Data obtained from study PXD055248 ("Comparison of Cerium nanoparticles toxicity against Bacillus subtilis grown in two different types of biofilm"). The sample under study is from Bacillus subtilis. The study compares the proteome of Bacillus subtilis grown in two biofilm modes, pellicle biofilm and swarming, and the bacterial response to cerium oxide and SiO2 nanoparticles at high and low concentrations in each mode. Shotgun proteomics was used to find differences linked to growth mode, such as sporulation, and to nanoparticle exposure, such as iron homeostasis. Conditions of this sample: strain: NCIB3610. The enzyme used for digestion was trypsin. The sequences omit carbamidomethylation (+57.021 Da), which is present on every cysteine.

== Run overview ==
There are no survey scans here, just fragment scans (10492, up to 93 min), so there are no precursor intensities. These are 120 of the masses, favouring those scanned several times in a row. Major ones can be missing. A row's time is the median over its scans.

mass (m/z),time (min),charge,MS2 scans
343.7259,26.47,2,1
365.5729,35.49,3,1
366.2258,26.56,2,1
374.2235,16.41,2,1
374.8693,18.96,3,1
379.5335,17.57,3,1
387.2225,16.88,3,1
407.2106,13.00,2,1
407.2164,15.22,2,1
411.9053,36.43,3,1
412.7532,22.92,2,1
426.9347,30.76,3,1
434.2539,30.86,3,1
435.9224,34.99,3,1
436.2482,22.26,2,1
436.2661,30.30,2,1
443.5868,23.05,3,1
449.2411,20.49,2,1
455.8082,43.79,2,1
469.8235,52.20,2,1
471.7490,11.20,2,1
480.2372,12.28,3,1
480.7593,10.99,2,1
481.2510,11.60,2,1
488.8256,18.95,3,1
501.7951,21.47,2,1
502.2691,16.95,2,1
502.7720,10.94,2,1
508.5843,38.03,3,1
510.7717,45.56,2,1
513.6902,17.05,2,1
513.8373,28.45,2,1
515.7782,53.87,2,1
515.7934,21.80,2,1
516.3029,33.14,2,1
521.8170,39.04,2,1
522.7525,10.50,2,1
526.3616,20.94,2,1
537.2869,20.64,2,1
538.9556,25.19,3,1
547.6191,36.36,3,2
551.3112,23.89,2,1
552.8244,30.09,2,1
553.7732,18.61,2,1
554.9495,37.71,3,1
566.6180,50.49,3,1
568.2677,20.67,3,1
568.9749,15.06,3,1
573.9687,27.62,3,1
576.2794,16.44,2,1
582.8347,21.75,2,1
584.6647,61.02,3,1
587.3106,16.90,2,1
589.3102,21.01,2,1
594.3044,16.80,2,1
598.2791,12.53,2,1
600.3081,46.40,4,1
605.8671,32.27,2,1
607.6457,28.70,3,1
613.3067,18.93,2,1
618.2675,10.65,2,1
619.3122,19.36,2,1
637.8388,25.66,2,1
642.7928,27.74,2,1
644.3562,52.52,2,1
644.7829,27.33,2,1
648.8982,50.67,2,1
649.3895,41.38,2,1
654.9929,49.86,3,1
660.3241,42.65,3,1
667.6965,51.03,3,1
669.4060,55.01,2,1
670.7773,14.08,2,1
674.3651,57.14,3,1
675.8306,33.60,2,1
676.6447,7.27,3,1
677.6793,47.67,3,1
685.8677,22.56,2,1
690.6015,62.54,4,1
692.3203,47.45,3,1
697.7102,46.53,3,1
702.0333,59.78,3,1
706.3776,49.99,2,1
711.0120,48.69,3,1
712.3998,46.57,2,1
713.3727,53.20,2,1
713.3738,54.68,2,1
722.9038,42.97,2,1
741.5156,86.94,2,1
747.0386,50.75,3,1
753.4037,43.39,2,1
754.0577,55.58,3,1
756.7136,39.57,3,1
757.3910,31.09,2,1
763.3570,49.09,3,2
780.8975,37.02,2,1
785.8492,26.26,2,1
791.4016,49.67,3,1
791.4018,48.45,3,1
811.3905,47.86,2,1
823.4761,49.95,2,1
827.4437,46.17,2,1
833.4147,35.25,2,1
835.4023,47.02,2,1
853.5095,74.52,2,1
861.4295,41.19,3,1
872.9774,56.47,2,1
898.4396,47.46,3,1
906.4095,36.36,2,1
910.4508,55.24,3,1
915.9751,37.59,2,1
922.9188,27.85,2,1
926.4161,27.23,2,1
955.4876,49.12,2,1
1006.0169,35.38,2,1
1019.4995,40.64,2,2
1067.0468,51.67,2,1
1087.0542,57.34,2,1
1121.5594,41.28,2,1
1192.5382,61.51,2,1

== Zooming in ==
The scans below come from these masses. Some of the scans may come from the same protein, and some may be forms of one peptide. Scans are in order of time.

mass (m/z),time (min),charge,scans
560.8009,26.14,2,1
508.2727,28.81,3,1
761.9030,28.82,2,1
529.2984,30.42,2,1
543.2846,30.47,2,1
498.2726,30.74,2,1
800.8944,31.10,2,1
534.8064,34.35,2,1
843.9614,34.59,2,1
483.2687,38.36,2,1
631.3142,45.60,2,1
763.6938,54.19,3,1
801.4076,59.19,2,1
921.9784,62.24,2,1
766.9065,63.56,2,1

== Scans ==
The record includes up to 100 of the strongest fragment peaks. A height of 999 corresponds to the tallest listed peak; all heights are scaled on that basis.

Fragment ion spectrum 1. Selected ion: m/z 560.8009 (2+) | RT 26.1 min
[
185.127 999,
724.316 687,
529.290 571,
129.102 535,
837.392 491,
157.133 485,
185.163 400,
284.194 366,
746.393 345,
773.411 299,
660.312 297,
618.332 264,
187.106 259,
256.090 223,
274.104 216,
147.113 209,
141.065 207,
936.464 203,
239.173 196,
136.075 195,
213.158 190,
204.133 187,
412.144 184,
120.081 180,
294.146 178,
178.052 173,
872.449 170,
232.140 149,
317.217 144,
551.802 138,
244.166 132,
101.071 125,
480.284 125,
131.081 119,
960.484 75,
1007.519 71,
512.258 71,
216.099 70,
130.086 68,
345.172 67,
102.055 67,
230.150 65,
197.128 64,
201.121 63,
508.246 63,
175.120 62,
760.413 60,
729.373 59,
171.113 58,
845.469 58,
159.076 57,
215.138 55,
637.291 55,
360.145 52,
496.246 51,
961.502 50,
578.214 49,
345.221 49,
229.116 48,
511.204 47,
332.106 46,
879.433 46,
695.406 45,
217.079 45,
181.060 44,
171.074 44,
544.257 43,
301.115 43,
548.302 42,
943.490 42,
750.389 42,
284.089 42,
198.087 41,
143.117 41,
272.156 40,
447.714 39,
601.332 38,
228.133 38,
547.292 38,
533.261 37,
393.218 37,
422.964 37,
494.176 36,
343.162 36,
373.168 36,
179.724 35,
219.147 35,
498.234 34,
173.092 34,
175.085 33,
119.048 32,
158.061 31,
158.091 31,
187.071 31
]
Annotation: y1 at 147.113, y2 at 294.146, y3 at 393.218, y4 at 508.246, y5 at 637.291, y6 at 724.316, y7 at 837.392, y8 at 936.464, y9 at 1007.519, b2 at 185.127, b3 at 284.194, y1-H2O at 129.102, y1-NH3 at 130.086, y2-CH4SO at 230.150, a2 at 157.133, prec-H2O^2 at 551.802, SED internal at 332.106, imm. E at 102.055
First choice: LAVLSEDVM[+15.9949]K
Confidence in the match: 0.99
Source protein: Phosphoglucomutase (pgcA, P18159)

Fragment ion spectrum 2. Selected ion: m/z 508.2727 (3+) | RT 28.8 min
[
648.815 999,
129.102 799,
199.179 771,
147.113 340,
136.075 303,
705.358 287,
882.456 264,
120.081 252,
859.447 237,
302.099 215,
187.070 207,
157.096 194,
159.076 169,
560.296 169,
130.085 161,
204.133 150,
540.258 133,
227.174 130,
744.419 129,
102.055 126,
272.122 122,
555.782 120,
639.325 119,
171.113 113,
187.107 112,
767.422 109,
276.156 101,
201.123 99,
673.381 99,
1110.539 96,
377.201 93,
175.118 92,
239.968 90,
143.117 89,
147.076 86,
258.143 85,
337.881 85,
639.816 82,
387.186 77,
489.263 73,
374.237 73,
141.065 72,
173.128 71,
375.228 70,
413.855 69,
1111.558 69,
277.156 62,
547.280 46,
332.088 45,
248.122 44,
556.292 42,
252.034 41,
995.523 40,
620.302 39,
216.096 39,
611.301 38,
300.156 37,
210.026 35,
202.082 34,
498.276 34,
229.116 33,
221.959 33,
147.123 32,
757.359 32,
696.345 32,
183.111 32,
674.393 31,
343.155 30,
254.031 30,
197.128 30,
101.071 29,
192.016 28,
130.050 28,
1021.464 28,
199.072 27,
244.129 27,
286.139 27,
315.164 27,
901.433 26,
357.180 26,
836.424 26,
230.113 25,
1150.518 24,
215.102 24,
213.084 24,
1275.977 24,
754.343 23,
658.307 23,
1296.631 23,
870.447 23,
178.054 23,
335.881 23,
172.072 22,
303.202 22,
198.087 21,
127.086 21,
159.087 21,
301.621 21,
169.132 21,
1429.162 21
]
Annotation: y1 at 147.113, y2 at 276.156, y3 at 377.201, y4 at 540.258, y5 at 639.325, y6 at 767.422, y7 at 882.456, y8 at 995.523, y8^2 at 498.276, y9 at 1110.539, y9^2 at 555.782, y10^2 at 620.302, y11 at 1296.631, y11^2 at 648.815, y12^2 at 705.358, b2 at 227.174, y1-H2O at 129.102, y1-NH3 at 130.085, y2-H2O at 258.143, y8-H2O^2 at 489.263, y9-NH3^2 at 547.280, y10-H2O^2 at 611.301, y11-H2O^2 at 639.816, y12-H2O^2 at 696.345, a2 at 199.179, IG-CO internal at 143.117, GE-CO internal at 159.076, IG internal at 171.113, GE internal at 187.070, DI-CO internal at 201.123, DI internal at 229.116, DK internal at 244.129, IGE internal at 300.156, imm. E at 102.055, imm. Y at 136.075
First choice: IIGEDIDKVYTEK
Confidence in the match: 0.99
Source protein: Phosphoglucomutase (pgcA, P18159)

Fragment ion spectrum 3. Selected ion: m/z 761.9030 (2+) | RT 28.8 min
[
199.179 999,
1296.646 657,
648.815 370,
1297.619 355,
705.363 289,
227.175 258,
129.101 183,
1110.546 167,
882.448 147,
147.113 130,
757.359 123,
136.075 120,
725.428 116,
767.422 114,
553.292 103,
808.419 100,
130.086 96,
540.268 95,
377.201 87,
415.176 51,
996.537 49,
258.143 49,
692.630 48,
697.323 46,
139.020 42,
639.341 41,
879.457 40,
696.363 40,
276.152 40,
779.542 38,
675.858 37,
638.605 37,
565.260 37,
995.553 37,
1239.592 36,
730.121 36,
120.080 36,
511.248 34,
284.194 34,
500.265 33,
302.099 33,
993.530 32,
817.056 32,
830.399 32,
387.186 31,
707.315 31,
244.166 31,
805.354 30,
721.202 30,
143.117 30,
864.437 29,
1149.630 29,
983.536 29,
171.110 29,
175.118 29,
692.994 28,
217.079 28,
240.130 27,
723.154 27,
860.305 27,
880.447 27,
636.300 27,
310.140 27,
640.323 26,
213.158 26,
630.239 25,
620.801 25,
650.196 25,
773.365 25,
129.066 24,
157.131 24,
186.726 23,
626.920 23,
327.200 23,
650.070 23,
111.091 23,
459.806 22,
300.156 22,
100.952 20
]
Same neutral mass as scan 2, in a different charge state and at about the same time. Shared peaks include that scan's y4, y5, y6, y7, y9, y11, y11^2 and y12^2.
Annotation: y1 at 147.113, y2 at 276.152, y3 at 377.201, y4 at 540.268, y5 at 639.341, y6 at 767.422, y7 at 882.448, y8 at 995.553, y9 at 1110.546, y10 at 1239.592, y11 at 1296.646, y11^2 at 648.815, y12^2 at 705.363, b2 at 227.175, b3 at 284.194, b9 at 983.536, y1-H2O at 129.101, y1-NH3 at 130.086, y2-H2O at 258.143, y7-H2O at 864.437, y12-H2O^2 at 696.363, a2 at 199.179, IG-CO internal at 143.117, IG internal at 171.110, IGE internal at 300.156, GED internal at 302.099, imm. Y at 136.075
First choice: IIGEDIDKVYTEK
Confidence in the match: 0.99
Source protein: Phosphoglucomutase (pgcA, P18159)

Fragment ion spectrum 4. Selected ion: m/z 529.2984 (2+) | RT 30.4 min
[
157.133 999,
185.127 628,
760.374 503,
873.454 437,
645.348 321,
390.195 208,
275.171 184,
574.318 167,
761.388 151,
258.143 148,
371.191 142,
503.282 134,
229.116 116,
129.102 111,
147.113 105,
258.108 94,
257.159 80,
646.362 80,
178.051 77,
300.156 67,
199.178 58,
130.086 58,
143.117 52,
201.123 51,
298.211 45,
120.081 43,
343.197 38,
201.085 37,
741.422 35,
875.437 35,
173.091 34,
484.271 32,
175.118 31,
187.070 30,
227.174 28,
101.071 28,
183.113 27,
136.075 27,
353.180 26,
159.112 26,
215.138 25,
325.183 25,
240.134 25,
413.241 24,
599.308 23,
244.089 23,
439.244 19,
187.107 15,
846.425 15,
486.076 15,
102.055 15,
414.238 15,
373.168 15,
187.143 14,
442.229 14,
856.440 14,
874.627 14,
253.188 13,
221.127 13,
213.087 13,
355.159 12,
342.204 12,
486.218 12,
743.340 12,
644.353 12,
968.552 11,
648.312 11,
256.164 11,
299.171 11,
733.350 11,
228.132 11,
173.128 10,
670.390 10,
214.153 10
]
Annotation: y1 at 147.113, y2 at 275.171, y3 at 390.195, y4 at 503.282, y5 at 574.318, y6 at 645.348, y7 at 760.374, y8 at 873.454, b2 at 185.127, b3 at 298.211, b4 at 413.241, b5 at 484.271, y1-H2O at 129.102, y1-NH3 at 130.086, y2-H2O at 257.159, y2-NH3 at 258.143, y3-NH3 at 373.168, y7-NH3 at 743.340, y8-NH3 at 856.440, y9-H2O at 968.552, a2 at 157.133, DA internal at 187.070, LL-CO internal at 199.178, LD-CO internal at 201.123, LL internal at 227.174, LD internal at 229.116, DQ internal at 244.089, AAI internal at 256.164, DAA internal at 258.108, LDA internal at 300.156, LDAA internal at 371.191, imm. Q at 101.071
First choice: ALLDAAIDQK
Confidence in the match: 0.99
Source protein: Spore crust protein CgeA (cgeA, P42089)

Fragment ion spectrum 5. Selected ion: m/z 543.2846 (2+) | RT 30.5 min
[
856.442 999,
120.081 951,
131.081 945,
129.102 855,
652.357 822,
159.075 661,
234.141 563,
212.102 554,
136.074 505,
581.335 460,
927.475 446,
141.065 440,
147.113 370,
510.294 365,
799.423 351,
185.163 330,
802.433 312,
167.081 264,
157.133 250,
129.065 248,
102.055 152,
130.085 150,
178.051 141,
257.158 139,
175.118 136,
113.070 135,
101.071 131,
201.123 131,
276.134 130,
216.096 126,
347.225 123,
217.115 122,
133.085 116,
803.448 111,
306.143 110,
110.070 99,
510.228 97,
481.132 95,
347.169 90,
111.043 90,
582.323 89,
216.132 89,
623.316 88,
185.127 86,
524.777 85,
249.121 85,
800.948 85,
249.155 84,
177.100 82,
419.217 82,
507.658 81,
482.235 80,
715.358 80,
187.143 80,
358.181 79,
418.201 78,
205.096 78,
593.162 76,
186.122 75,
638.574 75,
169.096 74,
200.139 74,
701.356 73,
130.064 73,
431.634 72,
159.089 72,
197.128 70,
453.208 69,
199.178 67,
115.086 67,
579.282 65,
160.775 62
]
Annotation: y1 at 147.113, y2 at 234.141, y3 at 347.225, y4 at 510.294, y5 at 581.335, y6 at 652.357, y7 at 799.423, y8 at 856.442, y9 at 927.475, b2 at 159.075, y1-H2O at 129.102, y1-NH3 at 130.085, y2-H2O at 216.132, y2-NH3 at 217.115, b2-H2O at 141.065, b3-H2O at 212.102, a2 at 131.081, AG internal at 129.065, GF-CO internal at 177.100, IS internal at 201.123, GF internal at 205.096, SAG internal at 216.096, AAY internal at 306.143, AGFA internal at 347.169, FAAY internal at 453.208, imm. F at 120.081, imm. Y at 136.074
First choice: ASAGFAAYISK
Confidence in the match: 0.99
Source protein: Phosphoglucomutase (pgcA, P18159)

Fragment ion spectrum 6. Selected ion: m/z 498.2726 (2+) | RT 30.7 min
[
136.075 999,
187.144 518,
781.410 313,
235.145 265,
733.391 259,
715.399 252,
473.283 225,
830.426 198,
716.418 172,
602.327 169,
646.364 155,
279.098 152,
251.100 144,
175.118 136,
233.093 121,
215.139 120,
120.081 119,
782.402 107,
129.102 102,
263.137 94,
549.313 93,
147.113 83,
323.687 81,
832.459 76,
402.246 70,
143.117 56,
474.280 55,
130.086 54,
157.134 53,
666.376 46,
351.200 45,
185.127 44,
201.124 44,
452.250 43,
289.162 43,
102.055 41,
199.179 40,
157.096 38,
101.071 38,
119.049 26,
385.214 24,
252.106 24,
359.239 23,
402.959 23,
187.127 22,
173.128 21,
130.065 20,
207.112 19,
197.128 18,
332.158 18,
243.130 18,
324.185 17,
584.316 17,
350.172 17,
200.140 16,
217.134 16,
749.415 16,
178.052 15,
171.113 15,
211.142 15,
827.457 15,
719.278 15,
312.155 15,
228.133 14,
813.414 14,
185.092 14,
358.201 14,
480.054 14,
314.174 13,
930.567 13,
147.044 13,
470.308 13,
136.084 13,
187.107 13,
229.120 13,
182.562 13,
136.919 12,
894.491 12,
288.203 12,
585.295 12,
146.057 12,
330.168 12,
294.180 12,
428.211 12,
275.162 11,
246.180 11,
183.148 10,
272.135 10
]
Annotation: y1 at 147.113, y2 at 294.180, y3 at 351.200, y4 at 452.250, y6 at 666.376, y7 at 781.410, y8 at 894.491, b2 at 215.139, b3 at 330.168, y1-H2O at 129.102, y1-NH3 at 130.086, b2-H2O at 197.128, b3-H2O at 312.155, a2 at 187.144, imm. F at 120.081
First choice: TIDTLTGFK
Confidence in the match: 0.99
Source protein: Phosphoglucomutase (pgcA, P18159)

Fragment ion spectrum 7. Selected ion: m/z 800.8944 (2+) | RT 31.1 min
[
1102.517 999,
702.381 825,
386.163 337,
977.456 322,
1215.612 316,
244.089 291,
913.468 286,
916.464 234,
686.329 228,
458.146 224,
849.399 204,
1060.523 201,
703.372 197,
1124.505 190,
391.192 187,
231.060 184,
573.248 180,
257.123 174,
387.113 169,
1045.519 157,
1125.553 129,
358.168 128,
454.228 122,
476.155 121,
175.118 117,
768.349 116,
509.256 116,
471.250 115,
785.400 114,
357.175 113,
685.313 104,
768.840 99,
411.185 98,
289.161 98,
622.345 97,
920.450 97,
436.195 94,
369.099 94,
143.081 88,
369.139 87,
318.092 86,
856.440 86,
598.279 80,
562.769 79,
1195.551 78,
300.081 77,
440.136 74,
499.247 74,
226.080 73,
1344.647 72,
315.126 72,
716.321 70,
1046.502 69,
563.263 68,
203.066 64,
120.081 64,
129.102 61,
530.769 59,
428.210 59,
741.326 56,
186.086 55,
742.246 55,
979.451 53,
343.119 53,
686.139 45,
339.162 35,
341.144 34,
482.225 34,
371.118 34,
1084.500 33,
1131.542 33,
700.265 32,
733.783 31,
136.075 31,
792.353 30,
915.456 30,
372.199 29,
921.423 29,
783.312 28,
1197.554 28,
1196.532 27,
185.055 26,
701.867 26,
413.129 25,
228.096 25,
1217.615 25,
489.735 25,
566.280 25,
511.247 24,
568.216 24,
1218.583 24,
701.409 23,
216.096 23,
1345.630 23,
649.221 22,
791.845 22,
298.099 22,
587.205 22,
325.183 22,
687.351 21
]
Annotation: y1 at 175.118, y3 at 391.192, y6 at 702.381, y8 at 916.464, y9 at 1045.519, y10 at 1102.517, y11 at 1215.612, y12 at 1344.647, b2 at 143.081, b3 at 257.123, b4 at 386.163, b5 at 499.247, b7 at 685.313, y10-H2O at 1084.500, b4-NH3 at 369.139, b5-NH3 at 482.225, b8-NH3 at 783.312, b10-NH3 at 979.451, a4 at 358.168, a5 at 471.250, ANE internal at 315.126, NEL-H2O internal at 339.162, NEL internal at 357.175, ANEL internal at 428.210
First choice: AANELGEDVPTISER
Confidence in the match: 0.99
Source protein: Cysteine--tRNA ligase (cysS, Q06752)
Probable co-eluting peptide: DDSSAFGAYLHM[+15.9949]GGR [z=2] - b2 at 231.060, y3 at 289.161, b3 at 318.092, y4 at 436.195, y7 at 849.399, y9 at 977.456

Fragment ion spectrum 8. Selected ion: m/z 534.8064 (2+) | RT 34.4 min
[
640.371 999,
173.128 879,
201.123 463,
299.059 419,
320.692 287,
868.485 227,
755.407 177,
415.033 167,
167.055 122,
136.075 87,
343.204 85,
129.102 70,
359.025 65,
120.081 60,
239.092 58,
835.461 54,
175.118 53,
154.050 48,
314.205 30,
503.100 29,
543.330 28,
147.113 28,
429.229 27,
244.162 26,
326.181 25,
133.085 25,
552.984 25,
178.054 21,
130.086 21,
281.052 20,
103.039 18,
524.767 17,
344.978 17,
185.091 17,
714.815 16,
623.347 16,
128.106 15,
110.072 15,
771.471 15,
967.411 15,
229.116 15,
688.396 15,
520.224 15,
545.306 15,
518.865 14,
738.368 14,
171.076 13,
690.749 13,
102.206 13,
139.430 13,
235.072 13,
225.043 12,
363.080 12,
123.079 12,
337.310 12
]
Annotation: y1 at 175.118, y3 at 343.204, y5 at 543.330, y6 at 640.371, y6^2 at 320.692, y7 at 755.407, y8 at 868.485, b2 at 201.123, b3 at 314.205, b4 at 429.229, y3-NH3 at 326.181, y6-NH3 at 623.347, y7-NH3 at 738.368, a2 at 173.128, PS internal at 185.091, LD internal at 229.116
First choice: SILDPSLPAR
Confidence in the match: 0.50
Other possibilities: SLLDPSLPAR [0.50]
Source protein: Spore crust protein CgeA (cgeA, P42089)

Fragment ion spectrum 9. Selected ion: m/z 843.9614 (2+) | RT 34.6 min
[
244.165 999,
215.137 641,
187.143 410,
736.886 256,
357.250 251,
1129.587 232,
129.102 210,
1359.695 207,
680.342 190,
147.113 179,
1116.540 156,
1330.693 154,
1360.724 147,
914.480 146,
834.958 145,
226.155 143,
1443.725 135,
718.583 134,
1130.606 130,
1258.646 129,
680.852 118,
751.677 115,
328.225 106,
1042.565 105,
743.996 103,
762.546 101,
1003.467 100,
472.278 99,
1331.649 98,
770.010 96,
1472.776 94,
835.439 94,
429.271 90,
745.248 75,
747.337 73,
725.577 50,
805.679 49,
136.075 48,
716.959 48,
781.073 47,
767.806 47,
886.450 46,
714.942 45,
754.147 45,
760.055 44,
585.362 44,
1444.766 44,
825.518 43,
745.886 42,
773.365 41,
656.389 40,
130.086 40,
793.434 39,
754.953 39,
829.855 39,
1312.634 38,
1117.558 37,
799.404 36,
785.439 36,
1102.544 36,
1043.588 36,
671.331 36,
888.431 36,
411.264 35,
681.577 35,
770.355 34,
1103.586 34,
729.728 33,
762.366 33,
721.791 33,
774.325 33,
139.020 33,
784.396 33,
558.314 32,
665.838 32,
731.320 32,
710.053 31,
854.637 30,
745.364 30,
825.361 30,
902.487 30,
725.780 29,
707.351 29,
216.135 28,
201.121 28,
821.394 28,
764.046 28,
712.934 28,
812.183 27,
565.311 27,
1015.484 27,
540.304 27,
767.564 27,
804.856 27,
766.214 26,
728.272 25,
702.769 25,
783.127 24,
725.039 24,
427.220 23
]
Annotation: y1 at 147.113, y2 at 244.165, y3 at 357.250, y4 at 472.278, y5 at 585.362, y6 at 656.389, y7 at 785.439, y8 at 914.480, y9 at 1042.565, y10^2 at 565.311, y11 at 1258.646, y12 at 1359.695, y12^2 at 680.342, y13 at 1472.776, y13^2 at 736.886, y14^2 at 793.434, b2 at 215.137, b3 at 328.225, b4 at 429.271, b5 at 558.314, b8 at 902.487, b10 at 1102.544, b12 at 1330.693, b12^2 at 665.838, y1-H2O at 129.102, y1-NH3 at 130.086, y2-H2O at 226.155, b4-H2O at 411.264, b5-H2O at 540.304, a2 at 187.143, prec-H2O^2 at 834.958, prec-NH3^2 at 835.439, SK internal at 216.135
First choice: TLLTESKEEAIDLPK
Confidence in the match: 0.99
Source protein: Phosphoglucomutase (pgcA, P18159)

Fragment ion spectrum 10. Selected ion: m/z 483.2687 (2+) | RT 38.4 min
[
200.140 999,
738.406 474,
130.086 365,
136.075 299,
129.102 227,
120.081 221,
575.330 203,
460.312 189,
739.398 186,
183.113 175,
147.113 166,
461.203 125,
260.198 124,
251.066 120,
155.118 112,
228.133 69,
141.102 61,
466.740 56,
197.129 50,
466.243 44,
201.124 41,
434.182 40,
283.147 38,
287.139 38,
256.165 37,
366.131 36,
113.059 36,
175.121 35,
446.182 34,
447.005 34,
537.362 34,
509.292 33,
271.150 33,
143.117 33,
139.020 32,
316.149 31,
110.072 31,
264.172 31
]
Annotation: y1 at 147.113, y2 at 260.198, y4 at 460.312, y5 at 575.330, y6 at 738.406, b2 at 228.133, y1-H2O at 129.102, y1-NH3 at 130.086, a2 at 200.140, SL-H2O internal at 183.113, SL internal at 201.124, DSL internal at 316.149, YDS internal at 366.131, imm. Y at 136.075
First choice: NIYDSLLK
Confidence in the match: 0.98
Source protein: Phosphoserine phosphatase RsbU (rsbU, P40399)

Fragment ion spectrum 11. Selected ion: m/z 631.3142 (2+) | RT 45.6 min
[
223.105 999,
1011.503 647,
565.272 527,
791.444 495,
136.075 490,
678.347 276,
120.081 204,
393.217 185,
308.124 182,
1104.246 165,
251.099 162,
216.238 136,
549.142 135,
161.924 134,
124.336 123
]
Annotation: y3 at 393.217, y5 at 565.272, y6 at 678.347, y7 at 791.444, y9 at 1011.503, b2 at 251.099, b3 at 308.124, a2 at 223.105, imm. F at 120.081, imm. Y at 136.075
First choice: SYGYLIGDFAR
Confidence in the match: 0.99
Source protein: Phosphoglucomutase (pgcA, P18159)

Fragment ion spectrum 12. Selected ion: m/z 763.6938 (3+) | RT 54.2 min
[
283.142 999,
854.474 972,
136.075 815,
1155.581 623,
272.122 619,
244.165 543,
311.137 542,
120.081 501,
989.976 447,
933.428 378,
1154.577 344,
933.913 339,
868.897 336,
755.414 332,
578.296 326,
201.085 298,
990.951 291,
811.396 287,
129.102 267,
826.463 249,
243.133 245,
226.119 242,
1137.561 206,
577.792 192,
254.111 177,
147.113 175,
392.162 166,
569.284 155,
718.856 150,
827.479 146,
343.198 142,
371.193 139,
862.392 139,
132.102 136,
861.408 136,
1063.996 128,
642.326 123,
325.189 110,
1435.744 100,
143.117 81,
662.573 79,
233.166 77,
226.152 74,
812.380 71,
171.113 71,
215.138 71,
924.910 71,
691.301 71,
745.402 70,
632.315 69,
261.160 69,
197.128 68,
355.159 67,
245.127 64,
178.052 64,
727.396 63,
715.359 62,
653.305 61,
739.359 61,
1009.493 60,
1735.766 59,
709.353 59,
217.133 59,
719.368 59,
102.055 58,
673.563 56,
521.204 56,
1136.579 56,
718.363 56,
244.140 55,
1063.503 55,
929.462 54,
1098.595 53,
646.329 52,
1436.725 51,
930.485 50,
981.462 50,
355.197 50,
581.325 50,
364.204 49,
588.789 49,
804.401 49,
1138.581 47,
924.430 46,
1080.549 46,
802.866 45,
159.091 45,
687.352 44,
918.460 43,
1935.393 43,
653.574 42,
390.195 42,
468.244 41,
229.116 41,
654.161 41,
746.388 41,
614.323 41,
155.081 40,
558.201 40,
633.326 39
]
Annotation: y1 at 147.113, y2 at 244.165, y7 at 715.359, y11^2 at 646.329, y12^2 at 739.359, y14^2 at 811.396, y15^2 at 868.897, y16^2 at 933.428, y17^2 at 989.976, y18^2 at 1063.503, b2 at 311.137, y1-H2O at 129.102, y3-H2O at 355.197, y4-NH3^2 at 229.116, y14-NH3^2 at 802.866, y16-H2O^2 at 924.430, y16-NH3^2 at 924.910, y17-NH3^2 at 981.462, a2 at 283.142, imm. E at 102.055, imm. F at 120.081, imm. Y at 136.075, imm. W at 159.091, y18^2 isotope at 1063.996
First choice: YFLEDGSWFCLRPSGTEPK
Confidence in the match: 0.99
Source protein: Phosphoglucomutase (pgcA, P18159)

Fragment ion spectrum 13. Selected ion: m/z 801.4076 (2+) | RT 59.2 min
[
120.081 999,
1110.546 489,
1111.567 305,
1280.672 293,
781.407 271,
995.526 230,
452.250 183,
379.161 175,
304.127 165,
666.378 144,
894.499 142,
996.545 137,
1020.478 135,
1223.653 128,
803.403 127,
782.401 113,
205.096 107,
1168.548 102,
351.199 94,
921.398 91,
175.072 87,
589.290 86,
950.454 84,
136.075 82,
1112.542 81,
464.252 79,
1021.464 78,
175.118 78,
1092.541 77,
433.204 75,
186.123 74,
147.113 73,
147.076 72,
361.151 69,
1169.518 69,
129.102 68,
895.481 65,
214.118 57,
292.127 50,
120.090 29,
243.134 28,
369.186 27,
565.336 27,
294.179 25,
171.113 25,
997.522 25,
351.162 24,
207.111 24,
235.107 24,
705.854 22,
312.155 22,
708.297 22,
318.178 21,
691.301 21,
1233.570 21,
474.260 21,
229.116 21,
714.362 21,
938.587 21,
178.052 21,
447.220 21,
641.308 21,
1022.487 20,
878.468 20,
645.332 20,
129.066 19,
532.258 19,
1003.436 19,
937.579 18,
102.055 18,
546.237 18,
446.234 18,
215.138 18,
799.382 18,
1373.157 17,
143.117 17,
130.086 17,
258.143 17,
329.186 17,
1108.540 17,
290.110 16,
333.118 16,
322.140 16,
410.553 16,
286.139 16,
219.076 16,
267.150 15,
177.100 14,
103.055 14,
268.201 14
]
Compared with scan 6, the neutral mass is about 606.27 Da heavier. Shared peaks include that scan's y1, y2, y3, y4, y6, y7 and y8.
Annotation: y1 at 147.113, y2 at 294.179, y3 at 351.199, y4 at 452.250, y5 at 565.336, y6 at 666.378, y7 at 781.407, y8 at 894.499, y9 at 995.526, y10 at 1110.546, y11 at 1223.653, y12 at 1280.672, y13^2 at 714.362, b2 at 175.072, b3 at 322.140, b4 at 379.161, y1-H2O at 129.102, y1-NH3 at 130.086, y10-H2O at 1092.541, y13-NH3^2 at 705.854, b3-H2O at 304.127, b4-H2O at 361.151, b8-H2O at 803.403, a2 at 147.076, GL-CO internal at 143.117, GL internal at 171.113, FG internal at 205.096, SF-CO internal at 207.111, TI internal at 215.138, LD internal at 229.116, SF internal at 235.107, GLD internal at 286.139, SFG internal at 292.127, FGL internal at 318.178, imm. F at 120.081
First choice: SSFGLDTIDTLTGFK
Confidence in the match: 0.99
Source protein: Phosphoglucomutase (pgcA, P18159)

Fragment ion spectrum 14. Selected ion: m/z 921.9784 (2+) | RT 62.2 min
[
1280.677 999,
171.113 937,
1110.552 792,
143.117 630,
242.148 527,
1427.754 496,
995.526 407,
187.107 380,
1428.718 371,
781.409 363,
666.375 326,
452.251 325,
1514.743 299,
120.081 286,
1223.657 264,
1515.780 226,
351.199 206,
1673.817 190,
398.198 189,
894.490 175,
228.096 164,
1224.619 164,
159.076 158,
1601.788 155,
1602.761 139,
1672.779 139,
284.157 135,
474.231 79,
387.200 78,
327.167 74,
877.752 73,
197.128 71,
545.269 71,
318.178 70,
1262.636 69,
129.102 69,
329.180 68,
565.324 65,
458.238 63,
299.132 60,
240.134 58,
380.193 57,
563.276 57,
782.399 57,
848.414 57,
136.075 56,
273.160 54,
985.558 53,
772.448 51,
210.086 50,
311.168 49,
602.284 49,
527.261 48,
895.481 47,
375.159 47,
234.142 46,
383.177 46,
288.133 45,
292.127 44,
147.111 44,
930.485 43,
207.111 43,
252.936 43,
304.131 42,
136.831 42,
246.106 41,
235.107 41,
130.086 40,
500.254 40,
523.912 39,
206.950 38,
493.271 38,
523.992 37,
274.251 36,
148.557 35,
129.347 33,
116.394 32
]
Against scan 13, this peptide measures about 241.14 Da heavier. Shared peaks include scan 13's y5, y6, y7, y8, y9, y10, y11 and y12. Shifted by that mass: that scan's b3 to 563.276 (b6 here).
Annotation: y1 at 147.111, y3 at 351.199, y4 at 452.251, y5 at 565.324, y6 at 666.375, y7 at 781.409, y8 at 894.490, y9 at 995.526, y10 at 1110.552, y11 at 1223.657, y12 at 1280.677, y13 at 1427.754, y14 at 1514.743, y15 at 1601.788, b2 at 171.113, b3 at 242.148, b4 at 329.180, b6 at 563.276, b9 at 848.414, y1-H2O at 129.102, y1-NH3 at 130.086, y12-H2O at 1262.636, b4-H2O at 311.168, b5-H2O at 398.198, b6-H2O at 545.269, b7-H2O at 602.284, a2 at 143.117, AS internal at 159.076, SF-CO internal at 207.111, ASS-H2O internal at 228.096, SF internal at 235.107, ASS internal at 246.106, SFG internal at 292.127, FGL internal at 318.178, imm. F at 120.081
First choice: AVASSFGLDTIDTLTGFK
Confidence in the match: 0.99
Source protein: Phosphoglucomutase (pgcA, P18159)

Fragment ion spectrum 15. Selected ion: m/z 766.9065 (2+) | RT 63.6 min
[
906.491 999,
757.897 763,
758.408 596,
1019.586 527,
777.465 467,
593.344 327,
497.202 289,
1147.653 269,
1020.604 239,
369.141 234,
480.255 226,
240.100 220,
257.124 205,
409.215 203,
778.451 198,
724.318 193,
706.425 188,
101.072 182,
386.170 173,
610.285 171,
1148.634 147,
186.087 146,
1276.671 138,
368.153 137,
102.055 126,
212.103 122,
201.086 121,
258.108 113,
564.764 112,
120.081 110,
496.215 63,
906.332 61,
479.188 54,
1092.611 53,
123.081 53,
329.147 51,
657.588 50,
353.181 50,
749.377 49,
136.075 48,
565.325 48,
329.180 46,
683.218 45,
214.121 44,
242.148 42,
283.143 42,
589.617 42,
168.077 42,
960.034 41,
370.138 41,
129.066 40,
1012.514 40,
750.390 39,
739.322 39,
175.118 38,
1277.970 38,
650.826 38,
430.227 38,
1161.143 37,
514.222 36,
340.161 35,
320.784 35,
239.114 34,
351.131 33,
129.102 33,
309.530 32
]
Annotation: y1 at 175.118, y3 at 409.215, y4 at 480.255, y5 at 593.344, y6 at 706.425, y7 at 777.465, y8 at 906.491, y9 at 1019.586, y10 at 1147.653, y11 at 1276.671, b2 at 186.087, b3 at 257.124, b4 at 386.170, b5 at 514.222, y10-H2O^2 at 565.325, b2-H2O at 168.077, b3-H2O at 239.114, b3-NH3 at 240.100, b4-H2O at 368.153, b4-NH3 at 369.141, b5-H2O at 496.215, b5-NH3 at 497.202, b6-NH3 at 610.285, b7-NH3 at 739.322, a1 at 101.072, prec-H2O^2 at 757.897, prec-NH3^2 at 758.408, GA internal at 129.066, AE internal at 201.086, QI internal at 242.148, EQ internal at 258.108, AEQ internal at 329.147, imm. E at 102.055, imm. F at 120.081
First choice: QGAEQIEAILASFR
Confidence in the match: 0.99
Source protein: Phosphoglucomutase (pgcA, P18159)

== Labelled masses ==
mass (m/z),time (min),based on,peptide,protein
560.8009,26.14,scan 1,LAVLSEDVM[+15.9949]K,pgcA
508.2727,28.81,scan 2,IIGEDIDKVYTEK,pgcA
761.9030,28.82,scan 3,IIGEDIDKVYTEK,pgcA
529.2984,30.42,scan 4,ALLDAAIDQK,cgeA
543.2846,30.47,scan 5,ASAGFAAYISK,pgcA
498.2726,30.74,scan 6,TIDTLTGFK,pgcA
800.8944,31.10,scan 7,AANELGEDVPTISER,cysS
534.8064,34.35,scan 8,SILDPSLPAR (I or L uncertain),cgeA
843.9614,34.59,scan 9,TLLTESKEEAIDLPK,pgcA
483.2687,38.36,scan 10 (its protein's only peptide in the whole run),NIYDSLLK,rsbU (rests on one peptide)
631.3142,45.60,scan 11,SYGYLIGDFAR,pgcA
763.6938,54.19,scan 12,YFLEDGSWFCLRPSGTEPK,pgcA
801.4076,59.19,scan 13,SSFGLDTIDTLTGFK,pgcA
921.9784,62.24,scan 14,AVASSFGLDTIDTLTGFK,pgcA
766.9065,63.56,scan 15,QGAEQIEAILASFR,pgcA

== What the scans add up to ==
- Scans 1, 2, 3, 5, 6, 9, 11, 12, 13, 14 and 15: 10 peptides of Phosphoglucomutase (pgcA, P18159). These scans cover residues 68-78, 202-214, 364-381, 405-415, 467-480, 504-518, 524-542 and 561-570 of its 581 residues.
- Scans 4 and 8: 2 peptides of Spore crust protein CgeA (cgeA, P42089). These scans cover residues 37-46 and 57-66 of its 133 residues.